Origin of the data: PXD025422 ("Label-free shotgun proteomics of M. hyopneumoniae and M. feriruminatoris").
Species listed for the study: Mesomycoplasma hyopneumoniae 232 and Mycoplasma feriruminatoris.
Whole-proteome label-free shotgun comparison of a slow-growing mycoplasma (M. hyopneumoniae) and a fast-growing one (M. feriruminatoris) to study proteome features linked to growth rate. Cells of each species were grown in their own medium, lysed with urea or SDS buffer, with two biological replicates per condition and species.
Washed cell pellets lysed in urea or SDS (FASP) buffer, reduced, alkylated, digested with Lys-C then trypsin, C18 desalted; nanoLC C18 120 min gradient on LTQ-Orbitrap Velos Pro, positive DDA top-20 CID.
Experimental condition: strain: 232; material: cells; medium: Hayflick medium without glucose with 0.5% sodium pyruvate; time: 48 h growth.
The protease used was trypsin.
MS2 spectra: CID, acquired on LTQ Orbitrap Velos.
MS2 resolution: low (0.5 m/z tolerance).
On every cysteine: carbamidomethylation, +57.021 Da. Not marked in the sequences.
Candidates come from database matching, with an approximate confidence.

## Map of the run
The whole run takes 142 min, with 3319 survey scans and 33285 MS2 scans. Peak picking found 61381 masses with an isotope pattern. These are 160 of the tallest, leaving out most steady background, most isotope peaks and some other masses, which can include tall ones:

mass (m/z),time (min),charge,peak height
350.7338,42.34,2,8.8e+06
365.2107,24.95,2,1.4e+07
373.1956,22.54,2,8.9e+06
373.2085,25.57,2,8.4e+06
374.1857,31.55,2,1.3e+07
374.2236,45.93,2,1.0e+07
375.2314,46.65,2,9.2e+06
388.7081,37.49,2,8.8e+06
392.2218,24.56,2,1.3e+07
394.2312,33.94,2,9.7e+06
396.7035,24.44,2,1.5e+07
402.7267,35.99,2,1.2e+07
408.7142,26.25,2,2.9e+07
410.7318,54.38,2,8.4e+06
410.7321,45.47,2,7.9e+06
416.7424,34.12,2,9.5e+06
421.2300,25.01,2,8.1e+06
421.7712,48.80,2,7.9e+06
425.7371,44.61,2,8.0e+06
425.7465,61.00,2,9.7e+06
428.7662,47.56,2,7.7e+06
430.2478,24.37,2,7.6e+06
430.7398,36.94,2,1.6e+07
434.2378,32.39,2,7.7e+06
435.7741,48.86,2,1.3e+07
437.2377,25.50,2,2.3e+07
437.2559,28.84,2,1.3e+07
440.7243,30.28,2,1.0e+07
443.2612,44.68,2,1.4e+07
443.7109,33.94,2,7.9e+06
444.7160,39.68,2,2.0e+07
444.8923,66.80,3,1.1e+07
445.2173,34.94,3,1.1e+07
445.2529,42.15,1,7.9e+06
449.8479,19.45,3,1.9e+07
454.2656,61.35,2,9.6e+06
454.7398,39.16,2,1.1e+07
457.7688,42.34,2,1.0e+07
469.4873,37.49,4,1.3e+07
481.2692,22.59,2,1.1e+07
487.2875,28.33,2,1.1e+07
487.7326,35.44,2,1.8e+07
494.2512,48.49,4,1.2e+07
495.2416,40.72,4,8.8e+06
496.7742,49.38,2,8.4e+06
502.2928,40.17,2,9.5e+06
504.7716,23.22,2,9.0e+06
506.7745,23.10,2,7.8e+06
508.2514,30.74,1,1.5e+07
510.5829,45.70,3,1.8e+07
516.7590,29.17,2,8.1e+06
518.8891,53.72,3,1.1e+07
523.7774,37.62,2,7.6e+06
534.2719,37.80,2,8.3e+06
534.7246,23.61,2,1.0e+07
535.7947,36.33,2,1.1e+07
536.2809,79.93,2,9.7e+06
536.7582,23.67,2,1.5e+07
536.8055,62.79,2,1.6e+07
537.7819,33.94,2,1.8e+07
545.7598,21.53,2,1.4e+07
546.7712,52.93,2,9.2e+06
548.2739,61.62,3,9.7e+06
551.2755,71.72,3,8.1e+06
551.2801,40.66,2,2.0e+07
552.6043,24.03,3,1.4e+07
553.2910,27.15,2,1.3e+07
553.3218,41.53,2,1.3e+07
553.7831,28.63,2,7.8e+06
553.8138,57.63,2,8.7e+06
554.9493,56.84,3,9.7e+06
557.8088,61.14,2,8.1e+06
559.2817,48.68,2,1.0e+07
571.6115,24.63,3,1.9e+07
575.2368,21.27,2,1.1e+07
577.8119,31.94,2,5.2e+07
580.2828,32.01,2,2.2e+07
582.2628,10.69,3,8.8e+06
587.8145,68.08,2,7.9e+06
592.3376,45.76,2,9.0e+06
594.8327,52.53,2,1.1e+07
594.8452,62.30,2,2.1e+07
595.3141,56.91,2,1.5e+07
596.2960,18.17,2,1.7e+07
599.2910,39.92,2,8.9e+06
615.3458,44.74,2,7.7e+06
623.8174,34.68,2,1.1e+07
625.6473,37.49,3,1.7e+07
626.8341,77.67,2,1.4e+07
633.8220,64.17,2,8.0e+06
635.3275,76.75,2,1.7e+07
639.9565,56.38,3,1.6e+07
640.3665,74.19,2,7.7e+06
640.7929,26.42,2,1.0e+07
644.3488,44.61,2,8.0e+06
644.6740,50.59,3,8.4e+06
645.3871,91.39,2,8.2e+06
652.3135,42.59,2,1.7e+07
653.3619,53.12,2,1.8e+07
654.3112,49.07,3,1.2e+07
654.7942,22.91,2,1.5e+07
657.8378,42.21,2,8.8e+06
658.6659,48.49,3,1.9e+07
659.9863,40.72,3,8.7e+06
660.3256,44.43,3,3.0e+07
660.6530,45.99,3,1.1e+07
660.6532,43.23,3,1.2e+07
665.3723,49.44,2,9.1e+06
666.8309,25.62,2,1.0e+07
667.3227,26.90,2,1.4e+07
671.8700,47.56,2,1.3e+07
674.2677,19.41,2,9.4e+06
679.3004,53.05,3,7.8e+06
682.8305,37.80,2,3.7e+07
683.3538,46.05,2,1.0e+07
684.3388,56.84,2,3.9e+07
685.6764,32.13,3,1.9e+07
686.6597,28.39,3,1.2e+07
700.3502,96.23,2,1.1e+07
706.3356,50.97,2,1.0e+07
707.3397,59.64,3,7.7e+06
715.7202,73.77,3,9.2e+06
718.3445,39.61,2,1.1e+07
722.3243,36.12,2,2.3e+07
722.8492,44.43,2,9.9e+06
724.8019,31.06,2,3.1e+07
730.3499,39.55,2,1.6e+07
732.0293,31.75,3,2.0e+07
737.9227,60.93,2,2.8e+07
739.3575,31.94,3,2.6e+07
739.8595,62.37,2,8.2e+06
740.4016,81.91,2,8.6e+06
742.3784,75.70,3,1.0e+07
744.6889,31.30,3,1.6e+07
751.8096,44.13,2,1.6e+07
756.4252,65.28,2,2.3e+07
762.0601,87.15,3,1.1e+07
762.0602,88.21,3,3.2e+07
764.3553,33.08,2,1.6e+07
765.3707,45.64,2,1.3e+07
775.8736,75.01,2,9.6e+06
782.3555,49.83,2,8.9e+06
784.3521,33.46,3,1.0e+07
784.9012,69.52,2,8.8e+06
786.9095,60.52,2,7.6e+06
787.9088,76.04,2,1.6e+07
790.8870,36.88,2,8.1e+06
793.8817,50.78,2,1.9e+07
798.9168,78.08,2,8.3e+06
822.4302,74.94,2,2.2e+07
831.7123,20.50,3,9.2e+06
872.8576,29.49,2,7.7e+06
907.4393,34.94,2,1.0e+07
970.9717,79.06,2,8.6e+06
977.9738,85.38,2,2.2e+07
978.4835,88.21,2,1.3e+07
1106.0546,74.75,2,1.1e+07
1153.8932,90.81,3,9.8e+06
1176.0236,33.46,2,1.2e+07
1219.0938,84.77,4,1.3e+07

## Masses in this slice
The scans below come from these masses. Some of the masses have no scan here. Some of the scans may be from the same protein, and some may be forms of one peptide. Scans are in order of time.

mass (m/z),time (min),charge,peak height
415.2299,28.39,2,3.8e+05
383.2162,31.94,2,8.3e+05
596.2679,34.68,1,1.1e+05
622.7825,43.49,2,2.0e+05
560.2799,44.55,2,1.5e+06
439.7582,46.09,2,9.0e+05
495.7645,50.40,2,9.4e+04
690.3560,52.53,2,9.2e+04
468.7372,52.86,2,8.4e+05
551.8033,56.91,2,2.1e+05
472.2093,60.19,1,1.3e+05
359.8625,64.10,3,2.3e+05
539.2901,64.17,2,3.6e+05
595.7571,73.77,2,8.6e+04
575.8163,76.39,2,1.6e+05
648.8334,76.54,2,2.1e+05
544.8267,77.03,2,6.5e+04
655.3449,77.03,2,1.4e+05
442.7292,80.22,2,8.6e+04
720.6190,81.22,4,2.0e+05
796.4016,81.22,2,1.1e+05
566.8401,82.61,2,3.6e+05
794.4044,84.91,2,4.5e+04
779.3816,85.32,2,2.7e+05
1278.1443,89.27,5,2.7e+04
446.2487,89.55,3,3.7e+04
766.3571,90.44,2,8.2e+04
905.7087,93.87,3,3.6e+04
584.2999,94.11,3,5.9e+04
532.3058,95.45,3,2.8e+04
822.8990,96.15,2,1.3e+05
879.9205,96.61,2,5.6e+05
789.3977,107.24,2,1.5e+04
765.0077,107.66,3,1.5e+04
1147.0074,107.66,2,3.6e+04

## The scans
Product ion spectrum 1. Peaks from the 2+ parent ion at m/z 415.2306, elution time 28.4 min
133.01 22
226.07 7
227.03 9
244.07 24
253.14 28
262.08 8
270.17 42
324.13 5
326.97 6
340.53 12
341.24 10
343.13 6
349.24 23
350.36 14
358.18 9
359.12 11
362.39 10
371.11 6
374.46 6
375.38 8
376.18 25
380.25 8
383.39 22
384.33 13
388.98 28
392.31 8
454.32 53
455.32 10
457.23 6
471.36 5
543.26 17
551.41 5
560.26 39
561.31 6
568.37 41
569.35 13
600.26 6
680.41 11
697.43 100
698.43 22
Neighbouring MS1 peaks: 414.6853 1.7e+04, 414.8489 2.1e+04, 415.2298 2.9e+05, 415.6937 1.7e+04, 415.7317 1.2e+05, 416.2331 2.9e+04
Candidates, best first:
1) LRLANEN (0.99)
Source protein: L-ribulose-5-phosphate 3-epimerase (sgaU, Q600L5, Mesomycoplasma hyopneumoniae)
Peak assignments: y(1)+ (133.01), y(2)+ (262.08), y(3)+ (376.18), y(5)+ (560.26), b(2)+ (270.17), b(3)+ (383.39), b(4)+ (454.32), b(5)+ (568.37), b(6)+ (697.43), b(6)++ (349.24), y(2)-H2O+ (244.07), y(3)-H2O+ (358.18), y(3)-NH3+ (359.12), y(5)-NH3+ (543.26), b(2)-NH3+ (253.14), b(5)-NH3+ (551.41), b(6)-NH3+ (680.41), b(4)+ iso1 (455.32), y(5)+ iso1 (561.31), b(5)+ iso1 (569.35), b(6)+ iso1 (698.43)

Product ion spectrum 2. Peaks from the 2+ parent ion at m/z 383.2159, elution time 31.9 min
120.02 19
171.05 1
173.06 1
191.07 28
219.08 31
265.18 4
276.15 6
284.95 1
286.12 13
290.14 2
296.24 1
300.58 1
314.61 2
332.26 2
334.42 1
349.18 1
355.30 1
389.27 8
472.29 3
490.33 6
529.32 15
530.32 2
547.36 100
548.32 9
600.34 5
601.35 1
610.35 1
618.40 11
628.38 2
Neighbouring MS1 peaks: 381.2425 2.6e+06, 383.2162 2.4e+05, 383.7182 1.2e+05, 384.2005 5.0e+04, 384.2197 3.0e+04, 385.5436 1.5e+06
Candidates, best first:
1) FAGTITR (0.99)
Source protein: L-ribulose-5-phosphate 3-epimerase (sgaU, Q600L5, Mesomycoplasma hyopneumoniae)
Peak assignments: y(3)+ (389.27), y(5)+ (547.36), y(6)+ (618.40), b(2)+ (219.08), y(5)-H2O+ (529.32), y(5)-H2O++ (265.18), y(6)-H2O+ (600.34), a(2)+ (191.07), y(5)+ iso1 (548.32)

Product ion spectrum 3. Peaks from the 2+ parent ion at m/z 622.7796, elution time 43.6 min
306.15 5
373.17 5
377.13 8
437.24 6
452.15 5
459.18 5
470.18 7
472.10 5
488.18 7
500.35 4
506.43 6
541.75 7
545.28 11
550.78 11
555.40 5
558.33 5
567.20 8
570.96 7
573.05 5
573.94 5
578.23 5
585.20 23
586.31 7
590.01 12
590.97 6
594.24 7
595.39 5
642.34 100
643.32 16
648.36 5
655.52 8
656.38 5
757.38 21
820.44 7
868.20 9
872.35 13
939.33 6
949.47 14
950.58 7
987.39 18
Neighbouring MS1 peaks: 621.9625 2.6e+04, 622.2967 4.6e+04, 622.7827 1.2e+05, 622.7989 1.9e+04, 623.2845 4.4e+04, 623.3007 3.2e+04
Candidates, best first:
1) GSIDDDPPAAMR (0.90)
Source protein: DNA topoisomerase (ATP-hydrolyzing) (parC, Q602B6, Mesomycoplasma hyopneumoniae)
Peak assignments: y(2)+ (306.15), y(3)+ (377.13), y(5)+ (545.28), y(6)+ (642.34), y(7)+ (757.38), y(8)+ (872.35), y(9)+ (987.39), y(10)++ (550.78), y(11)++ (594.24), b(4)+ (373.17), b(5)+ (488.18), b(9)+ (868.20), b(10)+ (939.33), b(5)-H2O+ (470.18), b(6)-H2O+ (585.20), b(6)-H2O+ iso1 (586.31), y(6)+ iso1 (643.32)

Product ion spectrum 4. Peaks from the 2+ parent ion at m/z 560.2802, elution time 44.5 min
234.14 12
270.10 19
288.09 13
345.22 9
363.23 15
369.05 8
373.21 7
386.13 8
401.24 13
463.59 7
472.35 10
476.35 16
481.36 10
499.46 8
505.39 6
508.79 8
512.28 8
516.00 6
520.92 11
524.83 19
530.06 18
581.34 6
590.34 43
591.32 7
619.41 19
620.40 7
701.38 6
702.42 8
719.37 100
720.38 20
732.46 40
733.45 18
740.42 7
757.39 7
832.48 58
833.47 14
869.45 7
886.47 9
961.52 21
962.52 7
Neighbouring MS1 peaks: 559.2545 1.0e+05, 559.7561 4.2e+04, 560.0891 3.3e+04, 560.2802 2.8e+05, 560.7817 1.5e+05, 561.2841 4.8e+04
Candidates, best first:
1) ASEIENLESK (0.99)
Source protein: Membrane lipoprotein (mhp368, Q600T6, Mesomycoplasma hyopneumoniae)
Peak assignments: y(2)+ (234.14), y(3)+ (363.23), y(4)+ (476.35), y(5)+ (590.34), y(6)+ (719.37), y(7)+ (832.48), y(8)+ (961.52), y(8)++ (481.36), y(9)++ (524.83), b(3)+ (288.09), b(4)+ (401.24), b(7)+ (757.39), b(8)+ (886.47), y(3)-H2O+ (345.22), y(6)-H2O+ (701.38), y(6)-NH3+ (702.42), y(8)-H2O++ (472.35), b(3)-H2O+ (270.10), b(5)-H2O+ (512.28), b(7)-NH3+ (740.42), b(8)-NH3+ (869.45), a(4)+ (373.21), y(5)+ iso1 (591.32), y(6)+ iso1 (720.38), y(7)+ iso1 (833.47), y(8)+ iso1 (962.52)

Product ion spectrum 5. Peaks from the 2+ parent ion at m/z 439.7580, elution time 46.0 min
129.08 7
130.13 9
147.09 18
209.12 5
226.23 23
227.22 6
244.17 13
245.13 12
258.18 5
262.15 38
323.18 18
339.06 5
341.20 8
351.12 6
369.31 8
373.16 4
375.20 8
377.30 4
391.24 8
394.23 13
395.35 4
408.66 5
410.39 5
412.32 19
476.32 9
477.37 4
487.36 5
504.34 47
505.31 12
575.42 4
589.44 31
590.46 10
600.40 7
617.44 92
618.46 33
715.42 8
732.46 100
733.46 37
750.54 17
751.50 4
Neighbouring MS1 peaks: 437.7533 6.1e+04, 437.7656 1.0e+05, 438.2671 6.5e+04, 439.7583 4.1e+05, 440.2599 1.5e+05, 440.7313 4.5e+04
Candidates, best first:
1) RFSLIDK (0.99)
Source protein: L-ribulose-5-phosphate 3-epimerase (sgaU, Q600L5, Mesomycoplasma hyopneumoniae)
Peak assignments: y(1)+ (147.09), y(2)+ (262.15), y(3)+ (375.20), y(5)+ (575.42), b(3)+ (391.24), b(4)+ (504.34), b(5)+ (617.44), b(6)+ (732.46), y(1)-NH3+ (130.13), y(2)-H2O+ (244.17), b(3)-H2O+ (373.16), b(4)-NH3+ (487.36), b(5)-NH3+ (600.40), b(6)-NH3+ (715.42), a(4)+ (476.32), b(4)+ iso1 (505.31), b(5)+ iso1 (618.46), b(6)+ iso1 (733.46)

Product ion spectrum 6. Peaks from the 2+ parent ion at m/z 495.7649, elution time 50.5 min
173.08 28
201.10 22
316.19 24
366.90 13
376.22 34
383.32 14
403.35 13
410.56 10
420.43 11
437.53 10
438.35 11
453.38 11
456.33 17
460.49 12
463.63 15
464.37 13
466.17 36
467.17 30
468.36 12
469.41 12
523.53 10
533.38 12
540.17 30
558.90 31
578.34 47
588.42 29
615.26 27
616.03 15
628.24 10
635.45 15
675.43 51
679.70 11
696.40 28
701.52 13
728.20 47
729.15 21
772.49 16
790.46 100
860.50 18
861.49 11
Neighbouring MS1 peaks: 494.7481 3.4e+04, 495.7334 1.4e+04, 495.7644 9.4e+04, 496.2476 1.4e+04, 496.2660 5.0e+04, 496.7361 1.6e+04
Candidates, best first:
1) SLDSVINSR (0.80)
2) something else (0.20)
Source protein: DNA topoisomerase (ATP-hydrolyzing) (parC, Q602B6, Mesomycoplasma hyopneumoniae), if the peptide is right
Peak assignments: y(3)+ (376.22), y(5)+ (588.42), y(6)+ (675.43), y(7)+ (790.46), b(2)+ (201.10), b(3)+ (316.19), b(4)+ (403.35), b(6)+ (615.26), a(2)+ (173.08)

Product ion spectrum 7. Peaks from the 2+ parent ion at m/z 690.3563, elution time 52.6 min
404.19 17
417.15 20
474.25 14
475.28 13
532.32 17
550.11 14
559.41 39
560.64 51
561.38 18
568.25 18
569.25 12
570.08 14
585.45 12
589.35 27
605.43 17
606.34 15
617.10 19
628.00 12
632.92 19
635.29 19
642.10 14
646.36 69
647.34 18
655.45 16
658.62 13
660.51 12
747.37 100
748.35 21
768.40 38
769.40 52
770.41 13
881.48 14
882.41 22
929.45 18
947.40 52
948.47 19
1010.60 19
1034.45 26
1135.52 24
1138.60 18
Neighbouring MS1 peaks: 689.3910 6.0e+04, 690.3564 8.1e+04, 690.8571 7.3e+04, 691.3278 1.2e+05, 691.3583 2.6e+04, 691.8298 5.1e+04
Candidates, best first:
1) IEQQIYLEESK (0.90)
Source protein: DNA topoisomerase (ATP-hydrolyzing) (parC, Q602B6, Mesomycoplasma hyopneumoniae)
Peak assignments: y(5)+ (605.43), y(6)+ (768.40), y(7)+ (881.48), y(4)-H2O+ (474.25)

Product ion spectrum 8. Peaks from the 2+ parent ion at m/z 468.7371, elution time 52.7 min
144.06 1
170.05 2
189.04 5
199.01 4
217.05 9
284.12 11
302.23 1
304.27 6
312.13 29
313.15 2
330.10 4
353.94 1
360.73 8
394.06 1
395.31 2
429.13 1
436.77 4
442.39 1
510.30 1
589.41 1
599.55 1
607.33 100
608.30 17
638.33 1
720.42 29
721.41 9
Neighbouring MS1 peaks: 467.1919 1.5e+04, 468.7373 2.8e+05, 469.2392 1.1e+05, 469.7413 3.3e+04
Candidates, best first:
1) DTLPDTFK (0.99)
Source protein: L-ribulose-5-phosphate 3-epimerase (sgaU, Q600L5, Mesomycoplasma hyopneumoniae)
Peak assignments: y(5)+ (607.33), y(5)++ (304.27), y(6)+ (720.42), y(6)++ (360.73), b(2)+ (217.05), b(3)+ (330.10), b(2)-H2O+ (199.01), b(3)-H2O+ (312.13), a(2)+ (189.04), y(5)+ iso1 (608.30), y(6)+ iso1 (721.41)

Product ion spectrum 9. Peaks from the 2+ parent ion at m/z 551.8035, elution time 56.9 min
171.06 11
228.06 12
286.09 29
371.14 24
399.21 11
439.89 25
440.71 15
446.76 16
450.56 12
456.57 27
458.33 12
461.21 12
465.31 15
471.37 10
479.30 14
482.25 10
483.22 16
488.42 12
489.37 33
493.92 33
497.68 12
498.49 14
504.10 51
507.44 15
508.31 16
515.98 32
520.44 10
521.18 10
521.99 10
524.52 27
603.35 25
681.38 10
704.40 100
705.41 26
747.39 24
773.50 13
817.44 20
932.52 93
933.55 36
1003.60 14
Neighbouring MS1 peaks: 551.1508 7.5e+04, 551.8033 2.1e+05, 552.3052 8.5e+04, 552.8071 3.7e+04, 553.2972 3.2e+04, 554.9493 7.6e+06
Candidates, best first:
1) VADITDEVIK (0.99)
Source protein: DNA topoisomerase (ATP-hydrolyzing) (parC, Q602B6, Mesomycoplasma hyopneumoniae)
Peak assignments: y(4)+ (488.42), y(5)+ (603.35), y(6)+ (704.40), y(7)+ (817.44), y(8)+ (932.52), y(9)+ (1003.60), b(2)+ (171.06), b(3)+ (286.09), b(4)+ (399.21), y(4)-NH3+ (471.37), b(5)-H2O+ (482.25), y(6)+ iso1 (705.41), y(8)+ iso1 (933.55)

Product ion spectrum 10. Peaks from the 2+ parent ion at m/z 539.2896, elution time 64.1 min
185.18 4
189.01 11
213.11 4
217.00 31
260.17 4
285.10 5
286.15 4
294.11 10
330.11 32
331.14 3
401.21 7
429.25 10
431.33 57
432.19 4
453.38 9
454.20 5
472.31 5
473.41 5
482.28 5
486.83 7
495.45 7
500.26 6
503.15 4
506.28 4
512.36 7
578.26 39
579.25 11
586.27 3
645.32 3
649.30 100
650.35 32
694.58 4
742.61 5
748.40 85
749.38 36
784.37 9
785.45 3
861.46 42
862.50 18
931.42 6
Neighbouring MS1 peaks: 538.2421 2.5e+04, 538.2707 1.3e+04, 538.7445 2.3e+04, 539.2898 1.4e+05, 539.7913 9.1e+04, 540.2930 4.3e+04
Candidates, best first:
1) SEIVAFHFK (0.99)
Source protein: L-ribulose-5-phosphate 3-epimerase (sgaU, Q600L5, Mesomycoplasma hyopneumoniae)
Peak assignments: y(2)+ (294.11), y(4)+ (578.26), y(5)+ (649.30), y(6)+ (748.40), y(7)+ (861.46), b(2)+ (217.00), b(3)+ (330.11), b(4)+ (429.25), b(5)+ (500.26), b(7)+ (784.37), b(8)+ (931.42), b(5)-H2O+ (482.28), a(2)+ (189.01), a(4)+ (401.21), a(5)+ (472.31), y(3)+ or y(7)++ (431.33), y(4)+ iso1 (579.25), y(5)+ iso1 (650.35), y(6)+ iso1 (749.38), b(7)+ iso1 (785.45), y(7)+ iso1 (862.50)

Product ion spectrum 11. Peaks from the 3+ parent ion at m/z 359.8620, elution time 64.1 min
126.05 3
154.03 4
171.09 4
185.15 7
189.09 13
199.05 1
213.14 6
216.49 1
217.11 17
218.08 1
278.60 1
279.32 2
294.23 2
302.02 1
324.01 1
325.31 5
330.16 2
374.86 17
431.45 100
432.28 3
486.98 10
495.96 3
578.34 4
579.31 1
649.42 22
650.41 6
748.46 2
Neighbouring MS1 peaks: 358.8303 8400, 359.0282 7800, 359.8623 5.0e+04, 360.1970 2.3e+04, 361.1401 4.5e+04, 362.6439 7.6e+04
The same neutral mass as scan 10, at another charge and at about the same time. The peaks in common include that scan's b(2)+, b(3)+, y(2)+, y(4)+, y(5)+ and y(6)+.
Candidates, best first:
1) SEIVAFHFK (0.99)
Source protein: L-ribulose-5-phosphate 3-epimerase (sgaU, Q600L5, Mesomycoplasma hyopneumoniae)
Peak assignments: y(2)+ (294.23), y(4)+ (578.34), y(5)+ (649.42), y(5)++ (325.31), y(6)+ (748.46), y(6)++ (374.86), y(7)++ (431.45), y(8)++ (495.96), b(2)+ (217.11), b(3)+ (330.16), y(8)-H2O++ (486.98), a(2)+ (189.09), y(4)+ iso1 (579.31), y(5)+ iso1 (650.41)

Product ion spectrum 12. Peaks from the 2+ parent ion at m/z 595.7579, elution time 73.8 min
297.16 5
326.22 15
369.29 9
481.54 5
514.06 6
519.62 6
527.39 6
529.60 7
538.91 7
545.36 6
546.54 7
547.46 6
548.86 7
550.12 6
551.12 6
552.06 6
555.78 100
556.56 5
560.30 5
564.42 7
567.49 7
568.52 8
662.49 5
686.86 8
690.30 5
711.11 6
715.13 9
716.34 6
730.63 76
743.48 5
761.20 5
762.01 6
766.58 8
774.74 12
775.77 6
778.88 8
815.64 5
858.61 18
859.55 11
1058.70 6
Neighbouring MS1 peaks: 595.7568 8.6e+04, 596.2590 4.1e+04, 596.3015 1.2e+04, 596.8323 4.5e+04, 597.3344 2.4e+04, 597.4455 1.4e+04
Candidates, best first: no confident match

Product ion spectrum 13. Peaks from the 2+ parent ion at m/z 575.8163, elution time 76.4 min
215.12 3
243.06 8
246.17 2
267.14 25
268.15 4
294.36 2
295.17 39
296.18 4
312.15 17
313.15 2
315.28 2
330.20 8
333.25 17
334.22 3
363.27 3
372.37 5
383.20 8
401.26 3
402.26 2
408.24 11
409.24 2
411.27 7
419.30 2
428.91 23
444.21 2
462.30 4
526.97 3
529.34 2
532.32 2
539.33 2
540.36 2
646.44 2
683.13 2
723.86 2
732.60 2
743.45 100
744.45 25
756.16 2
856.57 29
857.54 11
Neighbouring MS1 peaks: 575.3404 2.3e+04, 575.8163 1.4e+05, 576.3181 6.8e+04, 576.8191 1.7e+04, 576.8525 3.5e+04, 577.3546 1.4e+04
Candidates, best first:
1) FFLPNIQSGK (0.99)
Source protein: DNA topoisomerase (ATP-hydrolyzing) (parC, Q602B6, Mesomycoplasma hyopneumoniae)
Peak assignments: y(4)+ (419.30), y(6)+ (646.44), y(7)+ (743.45), y(7)++ (372.37), y(8)+ (856.57), y(8)++ (428.91), b(2)+ (295.17), b(3)+ (408.24), y(4)-H2O+ (401.26), y(7)-H2O++ (363.27), a(2)+ (267.14), b(3)+ iso1 (409.24), y(7)+ iso1 (744.45), y(8)+ iso1 (857.54)

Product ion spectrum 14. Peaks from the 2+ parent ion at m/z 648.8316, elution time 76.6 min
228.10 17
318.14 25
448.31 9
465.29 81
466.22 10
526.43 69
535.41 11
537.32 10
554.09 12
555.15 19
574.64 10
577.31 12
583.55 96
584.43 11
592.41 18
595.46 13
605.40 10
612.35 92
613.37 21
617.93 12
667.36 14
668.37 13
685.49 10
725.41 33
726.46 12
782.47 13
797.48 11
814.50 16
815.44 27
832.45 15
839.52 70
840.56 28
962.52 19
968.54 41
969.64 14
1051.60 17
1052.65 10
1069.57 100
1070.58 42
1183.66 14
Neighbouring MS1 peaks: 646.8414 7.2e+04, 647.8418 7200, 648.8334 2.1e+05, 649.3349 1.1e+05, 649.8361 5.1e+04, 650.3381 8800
Candidates, best first:
1) INTENLFFGNK (0.99)
Source protein: DNA topoisomerase (ATP-hydrolyzing) (parC, Q602B6, Mesomycoplasma hyopneumoniae)
Peak assignments: y(3)+ (318.14), y(4)+ (465.29), y(5)+ (612.35), y(6)+ (725.41), y(7)+ (839.52), y(8)+ (968.54), y(9)+ (1069.57), y(9)++ (535.41), y(10)+ (1183.66), y(10)++ (592.41), b(2)+ (228.10), b(6)+ (685.49), b(7)+ (832.45), y(4)-NH3+ (448.31), y(9)-H2O+ (1051.60), y(9)-H2O++ (526.43), y(10)-H2O++ (583.55), b(6)-H2O+ (667.36), b(7)-H2O+ (814.50), b(7)-NH3+ (815.44), b(8)-NH3+ (962.52), y(4)+ iso1 (466.22), y(5)+ iso1 (613.37), y(6)+ iso1 (726.46), y(7)+ iso1 (840.56), y(8)+ iso1 (969.64), y(9)-H2O+ iso1 (1052.65), y(9)+ iso1 (1070.58)

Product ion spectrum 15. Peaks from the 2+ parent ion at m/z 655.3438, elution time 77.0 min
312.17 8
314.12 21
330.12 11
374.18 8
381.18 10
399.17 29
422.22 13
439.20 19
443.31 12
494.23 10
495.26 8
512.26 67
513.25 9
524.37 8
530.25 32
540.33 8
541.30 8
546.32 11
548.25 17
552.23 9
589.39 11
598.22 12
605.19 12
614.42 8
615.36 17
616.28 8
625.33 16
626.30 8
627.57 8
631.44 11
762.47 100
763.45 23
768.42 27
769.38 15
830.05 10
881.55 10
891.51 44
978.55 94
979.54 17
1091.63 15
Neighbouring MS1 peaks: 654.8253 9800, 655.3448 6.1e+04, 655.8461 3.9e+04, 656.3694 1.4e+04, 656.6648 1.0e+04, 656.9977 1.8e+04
Candidates, best first:
1) MSISEIPIYTR (0.99)
Source protein: DNA topoisomerase (ATP-hydrolyzing) (parC, Q602B6, Mesomycoplasma hyopneumoniae)
Peak assignments: y(3)+ (439.20), y(4)+ (552.23), y(6)+ (762.47), y(7)+ (891.51), y(8)+ (978.55), y(9)+ (1091.63), y(9)++ (546.32), b(5)+ (548.25), y(3)-NH3+ (422.22), b(3)-H2O+ (314.12), b(5)-H2O+ (530.25), y(6)+ iso1 (763.45), y(8)+ iso1 (979.54)

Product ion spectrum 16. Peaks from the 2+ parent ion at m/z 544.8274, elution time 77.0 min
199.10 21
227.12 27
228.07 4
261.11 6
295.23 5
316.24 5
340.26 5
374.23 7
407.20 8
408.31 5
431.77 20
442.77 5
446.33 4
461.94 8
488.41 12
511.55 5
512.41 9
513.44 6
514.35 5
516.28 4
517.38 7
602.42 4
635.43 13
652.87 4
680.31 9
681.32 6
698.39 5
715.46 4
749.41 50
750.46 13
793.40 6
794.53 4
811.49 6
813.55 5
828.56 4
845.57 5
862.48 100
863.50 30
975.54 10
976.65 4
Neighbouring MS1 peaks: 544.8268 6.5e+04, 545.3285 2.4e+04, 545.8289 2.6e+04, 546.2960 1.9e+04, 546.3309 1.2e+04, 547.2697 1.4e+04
Candidates, best first:
1) ILINNFLNK (0.95)
Source protein: ABC transporter ATP binding protein (bcrA, Q600I8, Mesomycoplasma hyopneumoniae)
Peak assignments: y(2)+ (261.11), y(3)+ (374.23), y(5)+ (635.43), y(6)+ (749.41), y(7)+ (862.48), y(7)++ (431.77), y(8)+ (975.54), y(8)++ (488.41), b(2)+ (227.12), b(3)+ (340.26), b(6)+ (715.46), b(7)+ (828.56), b(6)-NH3+ (698.39), b(7)-NH3+ (811.49), a(2)+ (199.10), y(6)+ iso1 (750.46), y(7)+ iso1 (863.50), y(8)+ iso1 (976.65)

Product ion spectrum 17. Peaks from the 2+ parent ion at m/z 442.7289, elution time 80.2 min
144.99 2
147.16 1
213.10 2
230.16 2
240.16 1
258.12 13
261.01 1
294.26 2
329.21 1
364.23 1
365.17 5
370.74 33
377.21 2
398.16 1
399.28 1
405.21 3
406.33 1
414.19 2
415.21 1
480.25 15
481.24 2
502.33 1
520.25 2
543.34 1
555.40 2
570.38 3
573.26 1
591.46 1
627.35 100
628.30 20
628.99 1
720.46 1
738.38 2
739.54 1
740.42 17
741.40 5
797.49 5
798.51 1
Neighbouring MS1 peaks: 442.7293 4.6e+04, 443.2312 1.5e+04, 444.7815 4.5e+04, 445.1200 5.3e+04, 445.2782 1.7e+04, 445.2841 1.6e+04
Candidates, best first:
1) SGIFDAFK (0.99)
Source protein: DNA topoisomerase (ATP-hydrolyzing) (parC, Q602B6, Mesomycoplasma hyopneumoniae)
Peak assignments: y(1)+ (147.16), y(3)+ (365.17), y(4)+ (480.25), y(5)+ (627.35), y(6)+ (740.42), y(6)++ (370.74), y(7)+ (797.49), b(2)+ (144.99), b(3)+ (258.12), b(4)+ (405.21), b(7)+ (738.38), a(3)+ (230.16), a(4)+ (377.21), y(4)+ iso1 (481.24), y(5)+ iso1 (628.30), b(7)+ iso1 (739.54), y(6)+ iso1 (741.40), y(7)+ iso1 (798.51)

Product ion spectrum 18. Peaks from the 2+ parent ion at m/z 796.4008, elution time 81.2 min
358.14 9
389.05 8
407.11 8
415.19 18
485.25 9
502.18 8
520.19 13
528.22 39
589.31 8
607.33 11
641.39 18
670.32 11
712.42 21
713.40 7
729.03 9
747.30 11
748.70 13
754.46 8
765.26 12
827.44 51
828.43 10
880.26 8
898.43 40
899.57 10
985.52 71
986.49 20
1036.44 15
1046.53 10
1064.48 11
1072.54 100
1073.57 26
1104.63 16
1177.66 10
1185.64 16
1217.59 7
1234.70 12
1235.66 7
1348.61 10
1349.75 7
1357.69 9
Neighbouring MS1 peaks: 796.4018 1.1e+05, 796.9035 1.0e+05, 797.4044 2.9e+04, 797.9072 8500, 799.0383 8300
Candidates, best first:
1) SFGDLSSADAILGNPK (0.99)
Peak assignments: y(3)+ (358.14), y(4)+ (415.19), y(5)+ (528.22), y(6)+ (641.39), y(7)+ (712.42), y(8)+ (827.44), y(9)+ (898.43), y(10)+ (985.52), y(11)+ (1072.54), y(12)+ (1185.64), y(14)+ (1357.69), b(4)+ (407.11), b(5)+ (520.19), b(6)+ (607.33), b(8)+ (765.26), b(9)+ (880.26), b(11)+ (1064.48), b(12)+ (1177.66), b(13)+ (1234.70), b(14)+ (1348.61), y(14)-H2O++ (670.32), b(4)-H2O+ (389.05), b(5)-H2O+ (502.18), b(6)-H2O+ (589.31), b(8)-H2O+ (747.30), b(11)-H2O+ (1046.53), b(13)-NH3+ (1217.59), a(11)+ (1036.44), y(7)+ iso1 (713.40), y(8)+ iso1 (828.43), y(9)+ iso1 (899.57), y(10)+ iso1 (986.49), y(11)+ iso1 (1073.57), b(13)+ iso1 (1235.66), b(14)+ iso1 (1349.75)

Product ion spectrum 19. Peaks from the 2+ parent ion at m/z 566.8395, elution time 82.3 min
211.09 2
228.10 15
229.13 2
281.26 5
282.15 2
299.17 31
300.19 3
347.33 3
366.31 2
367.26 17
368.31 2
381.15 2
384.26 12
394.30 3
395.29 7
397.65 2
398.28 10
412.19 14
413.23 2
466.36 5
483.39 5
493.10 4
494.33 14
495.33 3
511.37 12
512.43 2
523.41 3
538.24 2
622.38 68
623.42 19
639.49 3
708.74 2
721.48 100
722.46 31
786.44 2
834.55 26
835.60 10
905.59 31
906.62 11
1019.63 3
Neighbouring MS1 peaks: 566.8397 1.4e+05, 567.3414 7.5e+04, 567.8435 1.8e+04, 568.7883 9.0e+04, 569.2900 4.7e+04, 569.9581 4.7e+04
Candidates, best first:
1) LNAIVGAFSLK (0.99)
Source protein: Membrane lipoprotein (mhp368, Q600T6, Mesomycoplasma hyopneumoniae)
Peak assignments: y(3)+ (347.33), y(4)+ (494.33), y(6)+ (622.38), y(7)+ (721.48), y(8)+ (834.55), y(9)+ (905.59), y(10)+ (1019.63), b(2)+ (228.10), b(3)+ (299.17), b(4)+ (412.19), b(5)+ (511.37), b(7)+ (639.49), b(8)+ (786.44), b(2)-NH3+ (211.09), b(3)-H2O+ (281.26), b(4)-H2O+ (394.30), b(4)-NH3+ (395.29), a(4)+ (384.26), a(5)+ (483.39), b(4)+ iso1 (413.23), y(4)+ iso1 (495.33), b(5)+ iso1 (512.43), y(6)+ iso1 (623.42), y(7)+ iso1 (722.46), y(8)+ iso1 (835.60), y(9)+ iso1 (906.62)

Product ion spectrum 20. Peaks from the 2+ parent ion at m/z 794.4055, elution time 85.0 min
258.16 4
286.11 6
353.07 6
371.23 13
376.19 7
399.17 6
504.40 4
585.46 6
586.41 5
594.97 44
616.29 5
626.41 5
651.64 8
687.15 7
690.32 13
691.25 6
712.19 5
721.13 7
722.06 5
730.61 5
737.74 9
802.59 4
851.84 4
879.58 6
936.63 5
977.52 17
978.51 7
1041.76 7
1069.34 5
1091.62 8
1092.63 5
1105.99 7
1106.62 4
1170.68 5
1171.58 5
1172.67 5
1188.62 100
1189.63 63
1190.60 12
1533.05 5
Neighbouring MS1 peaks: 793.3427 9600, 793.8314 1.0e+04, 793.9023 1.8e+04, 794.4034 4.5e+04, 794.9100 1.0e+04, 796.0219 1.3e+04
Candidates, best first:
1) LN(deam)GLPNWTWQTAGK picked at isotope +1 (0.90)
Source protein: Membrane lipoprotein (mhp368, Q600T6, Mesomycoplasma hyopneumoniae)
Peak assignments: y(4)+ (376.19), y(5)+ (504.40), y(6)+ (690.32), y(8)+ (977.52), y(9)+ (1091.62), y(10)+ (1188.62), y(10)++ (594.97), y(13)++ (737.74), b(3)+ (286.11), b(4)+ (399.17), y(10)-H2O+ (1170.68), y(10)-NH3+ (1171.58), a(4)+ (371.23), y(6)+ iso1 (691.25), y(8)+ iso1 (978.51), y(9)+ iso1 (1092.63), y(10)-NH3+ iso1 (1172.67), y(10)+ iso1 (1189.63)

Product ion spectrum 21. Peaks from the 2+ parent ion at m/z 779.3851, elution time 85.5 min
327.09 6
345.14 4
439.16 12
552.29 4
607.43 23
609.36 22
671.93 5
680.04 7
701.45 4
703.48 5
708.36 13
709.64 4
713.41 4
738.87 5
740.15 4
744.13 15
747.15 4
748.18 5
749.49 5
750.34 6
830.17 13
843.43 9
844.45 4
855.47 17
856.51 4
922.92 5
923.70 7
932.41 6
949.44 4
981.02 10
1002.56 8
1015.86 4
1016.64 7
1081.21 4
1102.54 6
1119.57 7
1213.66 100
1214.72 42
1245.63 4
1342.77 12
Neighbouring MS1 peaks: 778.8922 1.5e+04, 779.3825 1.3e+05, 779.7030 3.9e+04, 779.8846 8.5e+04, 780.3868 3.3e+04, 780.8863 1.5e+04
Candidates, best first:
1) NTEPNFFVGIYEK (0.99)
Source protein: L-ribulose-5-phosphate 3-epimerase (sgaU, Q600L5, Mesomycoplasma hyopneumoniae)
Peak assignments: y(3)+ (439.16), y(4)+ (552.29), y(5)+ (609.36), y(6)+ (708.36), y(7)+ (855.47), y(8)+ (1002.56), y(10)+ (1213.66), y(10)++ (607.43), y(11)+ (1342.77), y(11)++ (671.93), b(3)+ (345.14), b(8)+ (949.44), b(10)+ (1119.57), y(12)-H2O++ (713.41), b(3)-H2O+ (327.09), b(8)-NH3+ (932.41), b(10)-NH3+ (1102.54), y(7)+ iso1 (856.51), y(10)+ iso1 (1214.72)

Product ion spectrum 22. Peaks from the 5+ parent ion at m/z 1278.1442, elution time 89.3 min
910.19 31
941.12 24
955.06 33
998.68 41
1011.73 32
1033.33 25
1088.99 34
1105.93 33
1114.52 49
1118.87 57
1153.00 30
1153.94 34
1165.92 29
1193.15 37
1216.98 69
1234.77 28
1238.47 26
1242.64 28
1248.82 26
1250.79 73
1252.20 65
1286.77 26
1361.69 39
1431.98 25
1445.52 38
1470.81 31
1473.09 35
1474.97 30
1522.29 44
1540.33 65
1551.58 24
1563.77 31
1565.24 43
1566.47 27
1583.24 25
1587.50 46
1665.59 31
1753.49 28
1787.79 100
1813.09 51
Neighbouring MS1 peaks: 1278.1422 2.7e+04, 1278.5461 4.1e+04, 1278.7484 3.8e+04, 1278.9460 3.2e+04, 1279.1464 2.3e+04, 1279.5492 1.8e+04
Candidates, best first: not identified

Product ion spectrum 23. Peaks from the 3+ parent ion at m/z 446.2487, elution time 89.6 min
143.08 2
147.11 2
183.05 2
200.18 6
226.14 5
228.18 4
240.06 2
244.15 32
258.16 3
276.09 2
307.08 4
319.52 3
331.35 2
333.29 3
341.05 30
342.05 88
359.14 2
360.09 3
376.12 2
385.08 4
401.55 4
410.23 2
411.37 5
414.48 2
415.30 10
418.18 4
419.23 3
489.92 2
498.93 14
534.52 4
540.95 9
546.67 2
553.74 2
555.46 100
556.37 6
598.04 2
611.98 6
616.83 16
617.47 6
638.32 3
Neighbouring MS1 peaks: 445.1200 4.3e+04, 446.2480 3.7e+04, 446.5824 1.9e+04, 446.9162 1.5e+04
Candidates, best first:
1) NLINMLTDFKK (0.80)
2) something else (0.20)
Source protein: DNA topoisomerase (ATP-hydrolyzing) (parC, Q602B6, Mesomycoplasma hyopneumoniae), if the peptide is right
Peak assignments: y(1)+ (147.11), y(5)+ (638.32), y(8)++ (498.93), y(9)++ (555.46), y(10)++ (611.98), b(2)+ (228.18), b(3)+ (341.05), a(2)+ (200.18)

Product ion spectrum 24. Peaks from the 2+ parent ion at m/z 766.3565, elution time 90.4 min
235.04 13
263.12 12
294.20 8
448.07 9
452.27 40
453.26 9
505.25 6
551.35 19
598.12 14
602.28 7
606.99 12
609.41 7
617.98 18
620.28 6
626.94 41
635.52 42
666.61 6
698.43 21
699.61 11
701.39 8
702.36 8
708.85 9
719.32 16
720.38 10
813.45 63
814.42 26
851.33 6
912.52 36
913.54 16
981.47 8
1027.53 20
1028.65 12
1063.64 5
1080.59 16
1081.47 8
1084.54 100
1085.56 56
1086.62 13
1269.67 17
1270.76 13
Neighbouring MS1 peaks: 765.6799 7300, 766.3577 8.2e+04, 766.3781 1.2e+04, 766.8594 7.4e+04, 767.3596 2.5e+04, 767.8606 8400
Candidates, best first:
1) DFGQGDVDFVSAFK (0.99)
Source protein: L-ribulose-5-phosphate 3-epimerase (sgaU, Q600L5, Mesomycoplasma hyopneumoniae)
Peak assignments: y(2)+ (294.20), y(4)+ (452.27), y(5)+ (551.35), y(6)+ (698.43), y(7)+ (813.45), y(8)+ (912.52), y(9)+ (1027.53), y(10)+ (1084.54), y(11)++ (606.99), y(12)+ (1269.67), y(12)++ (635.52), y(13)++ (708.85), b(2)+ (263.12), b(5)+ (505.25), b(6)+ (620.28), b(7)+ (719.32), b(9)+ (981.47), b(10)+ (1080.59), b(6)-H2O+ (602.28), b(7)-H2O+ (701.39), b(7)-NH3+ (702.36), b(10)-NH3+ (1063.64), a(2)+ (235.04), b(4)+ or y(8)-H2O++ (448.07), y(4)+ iso1 (453.26), y(6)+ iso1 (699.61), b(7)+ iso1 (720.38), y(7)+ iso1 (814.42), y(8)+ iso1 (913.54), y(9)+ iso1 (1028.65), b(10)+ iso1 (1081.47), y(10)+ iso1 (1085.56), y(12)+ iso1 (1270.76)

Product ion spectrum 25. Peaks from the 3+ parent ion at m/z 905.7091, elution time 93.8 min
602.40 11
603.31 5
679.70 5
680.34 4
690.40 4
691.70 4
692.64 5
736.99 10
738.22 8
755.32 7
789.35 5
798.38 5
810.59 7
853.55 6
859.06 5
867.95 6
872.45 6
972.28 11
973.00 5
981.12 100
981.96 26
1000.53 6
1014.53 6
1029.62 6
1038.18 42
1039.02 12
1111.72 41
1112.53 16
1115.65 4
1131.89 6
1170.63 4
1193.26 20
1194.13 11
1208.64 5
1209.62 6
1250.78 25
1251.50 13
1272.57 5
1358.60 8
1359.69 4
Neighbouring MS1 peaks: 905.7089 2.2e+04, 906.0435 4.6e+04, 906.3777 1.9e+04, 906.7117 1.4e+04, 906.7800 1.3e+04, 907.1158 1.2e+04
Candidates, best first:
1) NTDYFNPEDFNPEDLDFEDNHK (0.90)
Source protein: Uncharacterized protein (mhp326, Q600X7, Mesomycoplasma hyopneumoniae)
Peak assignments: y(6)+ (789.35), y(11)+ (1358.60), y(12)++ (736.99), y(13)++ (810.59), y(16)++ (981.12), y(17)++ (1038.18), y(18)++ (1111.72), y(19)++ (1193.26), y(20)++ (1250.78), b(6)+ (755.32), y(8)-NH3+ (1000.53), y(16)-H2O++ or y(16)-NH3++ (972.28), y(11)+ iso1 (1359.69)

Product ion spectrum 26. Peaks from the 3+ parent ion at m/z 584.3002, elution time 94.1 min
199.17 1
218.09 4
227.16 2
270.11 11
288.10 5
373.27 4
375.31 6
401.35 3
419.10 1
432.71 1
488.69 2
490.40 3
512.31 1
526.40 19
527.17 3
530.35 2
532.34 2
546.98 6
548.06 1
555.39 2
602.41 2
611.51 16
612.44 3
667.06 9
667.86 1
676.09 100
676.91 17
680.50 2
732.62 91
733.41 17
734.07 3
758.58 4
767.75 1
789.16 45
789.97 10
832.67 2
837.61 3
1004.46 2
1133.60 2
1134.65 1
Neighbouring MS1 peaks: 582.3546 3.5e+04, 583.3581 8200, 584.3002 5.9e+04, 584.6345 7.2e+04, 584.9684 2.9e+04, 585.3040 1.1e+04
Candidates, best first:
1) SSLIEEIDDIRFDAK (0.99)
Source protein: DNA topoisomerase (ATP-hydrolyzing) (parC, Q602B6, Mesomycoplasma hyopneumoniae)
Peak assignments: y(2)+ (218.09), y(6)++ (375.31), y(8)++ (490.40), y(9)++ (546.98), y(10)++ (611.51), y(11)++ (676.09), y(12)++ (732.62), y(13)++ (789.16), y(13)+++ (526.40), b(3)+ (288.10), b(4)+ (401.35), y(10)-H2O++ (602.41), y(11)-H2O++ (667.06), b(3)-H2O+ (270.11), b(13)-H2O++ (758.58), a(4)+ (373.27)

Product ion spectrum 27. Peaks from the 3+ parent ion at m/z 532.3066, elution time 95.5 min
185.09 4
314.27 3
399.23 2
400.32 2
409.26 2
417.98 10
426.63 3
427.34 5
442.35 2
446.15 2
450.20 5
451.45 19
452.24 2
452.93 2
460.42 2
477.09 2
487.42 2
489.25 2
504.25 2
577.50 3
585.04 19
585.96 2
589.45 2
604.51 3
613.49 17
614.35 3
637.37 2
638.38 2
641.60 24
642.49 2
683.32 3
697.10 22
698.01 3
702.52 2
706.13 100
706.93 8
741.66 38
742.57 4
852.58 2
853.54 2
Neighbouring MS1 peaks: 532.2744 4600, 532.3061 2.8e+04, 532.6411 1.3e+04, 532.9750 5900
Candidates, best first:
1) LAEISEHLLELISK (0.98)
Source protein: DNA topoisomerase (ATP-hydrolyzing) (parC, Q602B6, Mesomycoplasma hyopneumoniae)
Peak assignments: y(5)+ (589.45), y(10)++ (585.04), y(11)++ (641.60), y(12)++ (706.13), y(13)++ (741.66), b(2)+ (185.09), b(3)+ (314.27), b(4)+ (427.34), y(12)-H2O++ (697.10)

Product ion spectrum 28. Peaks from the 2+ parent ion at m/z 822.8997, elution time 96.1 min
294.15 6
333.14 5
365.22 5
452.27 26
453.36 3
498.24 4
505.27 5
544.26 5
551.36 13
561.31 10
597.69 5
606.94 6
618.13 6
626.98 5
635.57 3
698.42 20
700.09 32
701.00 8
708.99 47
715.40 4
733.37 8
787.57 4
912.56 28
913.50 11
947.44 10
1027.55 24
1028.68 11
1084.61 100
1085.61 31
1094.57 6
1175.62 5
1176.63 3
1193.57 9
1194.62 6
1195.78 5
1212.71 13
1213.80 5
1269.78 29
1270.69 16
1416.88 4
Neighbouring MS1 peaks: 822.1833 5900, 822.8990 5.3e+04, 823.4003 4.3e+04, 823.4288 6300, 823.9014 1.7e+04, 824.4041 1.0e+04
Relative to scan 24, the neutral mass is about 113.09 Da heavier. The peaks in common include scan 24's y(6)+, y(8)+, y(9)+, y(10)+, y(11)++, y(12)+, y(12)++ and y(13)++. Shifted by that mass: that scan's b(6)+ to 733.37 (b(7)+ here), b(9)+ to 1094.57 (b(10)+ here), b(10)+ to 1193.57 (b(11)+ here).
Candidates, best first:
1) LDFGQGDVDFVSAFK (0.99)
Source protein: L-ribulose-5-phosphate 3-epimerase (sgaU, Q600L5, Mesomycoplasma hyopneumoniae)
Peak assignments: y(2)+ (294.15), y(3)+ (365.22), y(4)+ (452.27), y(5)+ (551.36), y(6)+ (698.42), y(8)+ (912.56), y(9)+ (1027.55), y(10)+ (1084.61), y(11)+ (1212.71), y(11)++ (606.94), y(12)+ (1269.78), y(12)++ (635.57), y(13)++ (708.99), b(5)+ (561.31), b(7)+ (733.37), b(9)+ (947.44), b(10)+ (1094.57), b(11)+ (1193.57), y(9)-H2O++ (505.27), y(13)-H2O++ (700.09), b(5)-NH3+ (544.26), b(7)-H2O+ (715.40), b(11)-H2O+ (1175.62), y(4)+ iso1 (453.36), y(8)+ iso1 (913.50), y(9)+ iso1 (1028.68), y(10)+ iso1 (1085.61), y(11)+ iso1 (1213.80), y(12)+ iso1 (1270.69)

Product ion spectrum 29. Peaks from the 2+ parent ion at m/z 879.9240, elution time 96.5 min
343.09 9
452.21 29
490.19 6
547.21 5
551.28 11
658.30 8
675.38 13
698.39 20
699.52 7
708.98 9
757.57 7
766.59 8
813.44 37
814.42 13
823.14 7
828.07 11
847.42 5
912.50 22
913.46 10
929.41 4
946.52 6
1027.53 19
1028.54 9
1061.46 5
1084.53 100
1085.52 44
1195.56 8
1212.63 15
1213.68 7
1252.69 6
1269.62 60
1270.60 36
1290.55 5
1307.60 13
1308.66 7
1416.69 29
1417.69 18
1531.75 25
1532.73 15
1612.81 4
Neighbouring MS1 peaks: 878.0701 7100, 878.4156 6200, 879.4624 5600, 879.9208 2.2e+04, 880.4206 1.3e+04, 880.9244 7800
Against scan 28, this peptide measures about 114.05 Da heavier. Recurring here: that scan's y(5)+, y(6)+, y(8)+, y(9)+, y(10)+, y(11)+, y(12)+ and y(13)++. Moved by the same mass: that scan's b(5)+ to 675.38 (b(6)+ here), b(7)+ to 847.42 (b(8)+ here), b(9)+ to 1061.46 (b(10)+ here), b(11)+ to 1307.60 (b(12)+ here).
Candidates, best first:
1) NLDFGQGDVDFVSAFK (0.99)
Source protein: L-ribulose-5-phosphate 3-epimerase (sgaU, Q600L5, Mesomycoplasma hyopneumoniae)
Peak assignments: y(4)+ (452.21), y(5)+ (551.28), y(6)+ (698.39), y(7)+ (813.44), y(8)+ (912.50), y(9)+ (1027.53), y(10)+ (1084.53), y(11)+ (1212.63), y(12)+ (1269.62), y(13)+ (1416.69), y(13)++ (708.98), y(14)+ (1531.75), y(14)++ (766.59), y(15)++ (823.14), b(3)+ (343.09), b(4)+ (490.19), b(5)+ (547.21), b(6)+ (675.38), b(8)+ (847.42), b(9)+ (946.52), b(10)+ (1061.46), b(12)+ (1307.60), b(15)+ (1612.81), y(11)-NH3+ (1195.56), y(12)-NH3+ (1252.69), y(14)-H2O++ (757.57), b(6)-NH3+ (658.30), b(9)-NH3+ (929.41), b(12)-NH3+ (1290.55), y(6)+ iso1 (699.52), y(7)+ iso1 (814.42), y(8)+ iso1 (913.46), y(9)+ iso1 (1028.54), y(10)+ iso1 (1085.52), y(11)+ iso1 (1213.68), y(12)+ iso1 (1270.60), b(12)+ iso1 (1308.66), y(13)+ iso1 (1417.69), y(14)+ iso1 (1532.73)

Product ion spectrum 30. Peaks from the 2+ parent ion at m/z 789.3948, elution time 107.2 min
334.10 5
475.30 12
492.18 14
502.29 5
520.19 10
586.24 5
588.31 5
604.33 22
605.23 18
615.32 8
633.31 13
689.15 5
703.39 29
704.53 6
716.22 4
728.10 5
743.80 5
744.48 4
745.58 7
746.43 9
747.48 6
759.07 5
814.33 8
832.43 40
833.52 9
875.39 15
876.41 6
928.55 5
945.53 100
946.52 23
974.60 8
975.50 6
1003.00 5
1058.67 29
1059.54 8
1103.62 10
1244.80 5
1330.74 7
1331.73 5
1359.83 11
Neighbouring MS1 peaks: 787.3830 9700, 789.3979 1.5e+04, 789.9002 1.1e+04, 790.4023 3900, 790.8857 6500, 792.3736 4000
Candidates, best first:
1) MSDWILEVENLTK (0.99)
Source protein: ABC transporter ATP binding protein (bcrA, Q600I8, Mesomycoplasma hyopneumoniae)
Peak assignments: y(4)+ (475.30), y(5)+ (604.33), y(6)+ (703.39), y(7)+ (832.43), y(8)+ (945.53), y(9)+ (1058.67), y(10)+ (1244.80), y(11)+ (1359.83), b(3)+ (334.10), b(4)+ (520.19), b(5)+ (633.31), b(6)+ (746.43), b(7)+ (875.39), b(8)+ (974.60), b(9)+ (1103.62), b(11)+ (1330.74), y(8)-NH3+ (928.55), b(4)-H2O+ (502.29), b(5)-H2O+ (615.32), a(4)+ (492.18), y(6)+ iso1 (704.53), y(7)+ iso1 (833.52), b(7)+ iso1 (876.41), y(8)+ iso1 (946.52), b(8)+ iso1 (975.50), y(9)+ iso1 (1059.54), b(11)+ iso1 (1331.73)

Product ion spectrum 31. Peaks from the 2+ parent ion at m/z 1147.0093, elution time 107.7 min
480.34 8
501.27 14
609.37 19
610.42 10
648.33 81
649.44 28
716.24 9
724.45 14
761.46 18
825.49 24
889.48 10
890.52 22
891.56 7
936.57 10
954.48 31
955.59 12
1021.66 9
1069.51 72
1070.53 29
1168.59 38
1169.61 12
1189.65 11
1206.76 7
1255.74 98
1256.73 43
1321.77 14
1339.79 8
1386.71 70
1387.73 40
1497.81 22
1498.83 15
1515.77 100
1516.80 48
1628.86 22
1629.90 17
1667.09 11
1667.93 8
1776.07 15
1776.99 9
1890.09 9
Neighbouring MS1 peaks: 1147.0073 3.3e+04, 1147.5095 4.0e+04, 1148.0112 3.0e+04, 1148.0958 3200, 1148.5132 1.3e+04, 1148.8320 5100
Candidates, best first:
1) QAGFNFIEMSVDETDEFASR (0.99)
Source protein: L-ribulose-5-phosphate 3-epimerase (sgaU, Q600L5, Mesomycoplasma hyopneumoniae)
Peak assignments: y(4)+ (480.34), y(5)+ (609.37), y(6)+ (724.45), y(7)+ (825.49), y(8)+ (954.48), y(9)+ (1069.51), y(10)+ (1168.59), y(11)+ (1255.74), y(12)+ (1386.71), y(13)+ (1515.77), y(14)+ (1628.86), y(15)+ (1776.07), y(16)+ (1890.09), b(12)+ (1339.79), y(13)-H2O+ (1497.81), b(5)-NH3+ (501.27), b(6)-NH3+ (648.33), b(7)-NH3+ (761.46), b(8)-H2O+ (889.48), b(8)-NH3+ (890.52), b(9)-NH3+ (1021.66), b(11)-H2O+ (1206.76), b(12)-H2O+ (1321.77), y(8)-H2O+ or y(16)-H2O++ (936.57), y(5)+ iso1 (610.42), b(6)-NH3+ iso1 (649.44), b(8)-NH3+ iso1 (891.56), y(8)+ iso1 (955.59), y(9)+ iso1 (1070.53), y(10)+ iso1 (1169.61), y(11)+ iso1 (1256.73), y(12)+ iso1 (1387.73), y(13)-H2O+ iso1 (1498.83), y(13)+ iso1 (1516.80), y(14)+ iso1 (1629.90), y(15)+ iso1 (1776.99)

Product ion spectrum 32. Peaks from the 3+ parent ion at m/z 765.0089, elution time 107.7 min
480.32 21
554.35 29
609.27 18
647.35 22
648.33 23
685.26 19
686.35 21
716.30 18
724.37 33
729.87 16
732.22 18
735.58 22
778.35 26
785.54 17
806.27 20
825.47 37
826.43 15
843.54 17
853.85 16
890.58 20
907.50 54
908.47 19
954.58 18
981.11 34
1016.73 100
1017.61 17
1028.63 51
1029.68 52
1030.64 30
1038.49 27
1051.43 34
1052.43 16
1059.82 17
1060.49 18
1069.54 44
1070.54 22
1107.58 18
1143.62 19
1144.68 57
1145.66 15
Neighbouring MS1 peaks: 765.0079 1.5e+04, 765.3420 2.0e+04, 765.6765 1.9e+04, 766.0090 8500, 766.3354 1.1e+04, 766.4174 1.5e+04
Same neutral mass as scan 31, in a different charge state and at about the same time. Recurring here: scan 31's y(4)+, y(5)+, y(6)+, y(7)+, y(8)+ and y(9)+.
Candidates, best first:
1) QAGFNFIEMSVDETDEFASR (0.90)
Source protein: L-ribulose-5-phosphate 3-epimerase (sgaU, Q600L5, Mesomycoplasma hyopneumoniae)
Peak assignments: y(4)+ (480.32), y(5)+ (609.27), y(6)+ (724.37), y(7)+ (825.47), y(8)+ (954.58), y(9)+ (1069.54), b(7)+ (778.35), b(9)+ (1038.49), b(14)++ (785.54), b(17)++ (981.11), b(18)++ (1016.73), b(6)-H2O+ (647.35), b(6)-NH3+ (648.33), b(10)-H2O+ (1107.58), b(10)-H2O++ (554.35), b(8)+ or b(16)++ (907.50), y(7)+ iso1 (826.43), y(9)+ iso1 (1070.54)

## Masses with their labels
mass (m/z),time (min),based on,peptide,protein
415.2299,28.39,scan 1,LRLANEN,sgaU
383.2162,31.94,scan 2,FAGTITR,sgaU
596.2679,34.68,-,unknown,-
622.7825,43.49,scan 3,GSIDDDPPAAMR,parC
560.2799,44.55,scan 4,ASEIENLESK,mhp368
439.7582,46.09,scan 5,RFSLIDK,sgaU
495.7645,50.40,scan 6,SLDSVINSR (uncertain),"parC, if the peptide is right"
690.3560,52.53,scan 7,IEQQIYLEESK,parC
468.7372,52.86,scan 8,DTLPDTFK,sgaU
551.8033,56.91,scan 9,VADITDEVIK,parC
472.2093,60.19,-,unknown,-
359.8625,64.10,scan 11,SEIVAFHFK,sgaU
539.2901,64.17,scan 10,SEIVAFHFK,sgaU
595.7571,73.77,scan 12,unknown,-
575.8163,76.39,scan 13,FFLPNIQSGK,parC
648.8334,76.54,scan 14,INTENLFFGNK,parC
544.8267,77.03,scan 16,ILINNFLNK,bcrA
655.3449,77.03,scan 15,MSISEIPIYTR,parC
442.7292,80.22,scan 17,SGIFDAFK,parC
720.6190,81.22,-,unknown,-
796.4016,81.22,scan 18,SFGDLSSADAILGNPK,-
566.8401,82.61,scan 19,LNAIVGAFSLK,mhp368
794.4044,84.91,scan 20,LN(deam)GLPNWTWQTAGK picked at isotope +1,mhp368
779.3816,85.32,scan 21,NTEPNFFVGIYEK,sgaU
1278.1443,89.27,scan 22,unknown,-
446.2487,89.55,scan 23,NLINMLTDFKK (uncertain),"parC, if the peptide is right"
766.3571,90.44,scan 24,DFGQGDVDFVSAFK,sgaU
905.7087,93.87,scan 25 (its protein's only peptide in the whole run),NTDYFNPEDFNPEDLDFEDNHK,mhp326 (rests on one peptide)
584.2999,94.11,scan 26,SSLIEEIDDIRFDAK,parC
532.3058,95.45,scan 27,LAEISEHLLELISK,parC
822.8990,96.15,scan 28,LDFGQGDVDFVSAFK,sgaU
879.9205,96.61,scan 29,NLDFGQGDVDFVSAFK,sgaU
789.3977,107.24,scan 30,MSDWILEVENLTK,bcrA
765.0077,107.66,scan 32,QAGFNFIEMSVDETDEFASR,sgaU
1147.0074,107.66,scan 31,QAGFNFIEMSVDETDEFASR,sgaU

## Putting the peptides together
- Scans 1, 2, 5, 8, 10, 11, 21, 24, 28, 29, 31 and 32: 10 peptides of L-ribulose-5-phosphate 3-epimerase (sgaU, Q600L5, Mesomycoplasma hyopneumoniae). These scans cover residues 18-30, 35-41, 47-66, 178-184, 221-253 and 303-309 of its 309 residues.
- Scans 3, 7, 9, 13, 14, 15, 17, 26 and 27: 9 peptides of DNA topoisomerase (ATP-hydrolyzing) (parC, Q602B6, Mesomycoplasma hyopneumoniae). These scans cover residues 110-121, 127-140, 227-234, 269-283, 384-393, 434-444, 669-679, 719-729 and 786-795 of its 846 residues. Scans 6 and 23 may belong here too.
- Scans 4, 19 and 20: 3 peptides of Membrane lipoprotein (mhp368, Q600T6, Mesomycoplasma hyopneumoniae). These scans cover residues 74-87, 317-327 and 504-513 of its 518 residues.
- Scans 16 and 30: 2 peptides of ABC transporter ATP binding protein (bcrA, Q600I8, Mesomycoplasma hyopneumoniae). These scans cover residues 1-13 and 63-71 of its 238 residues.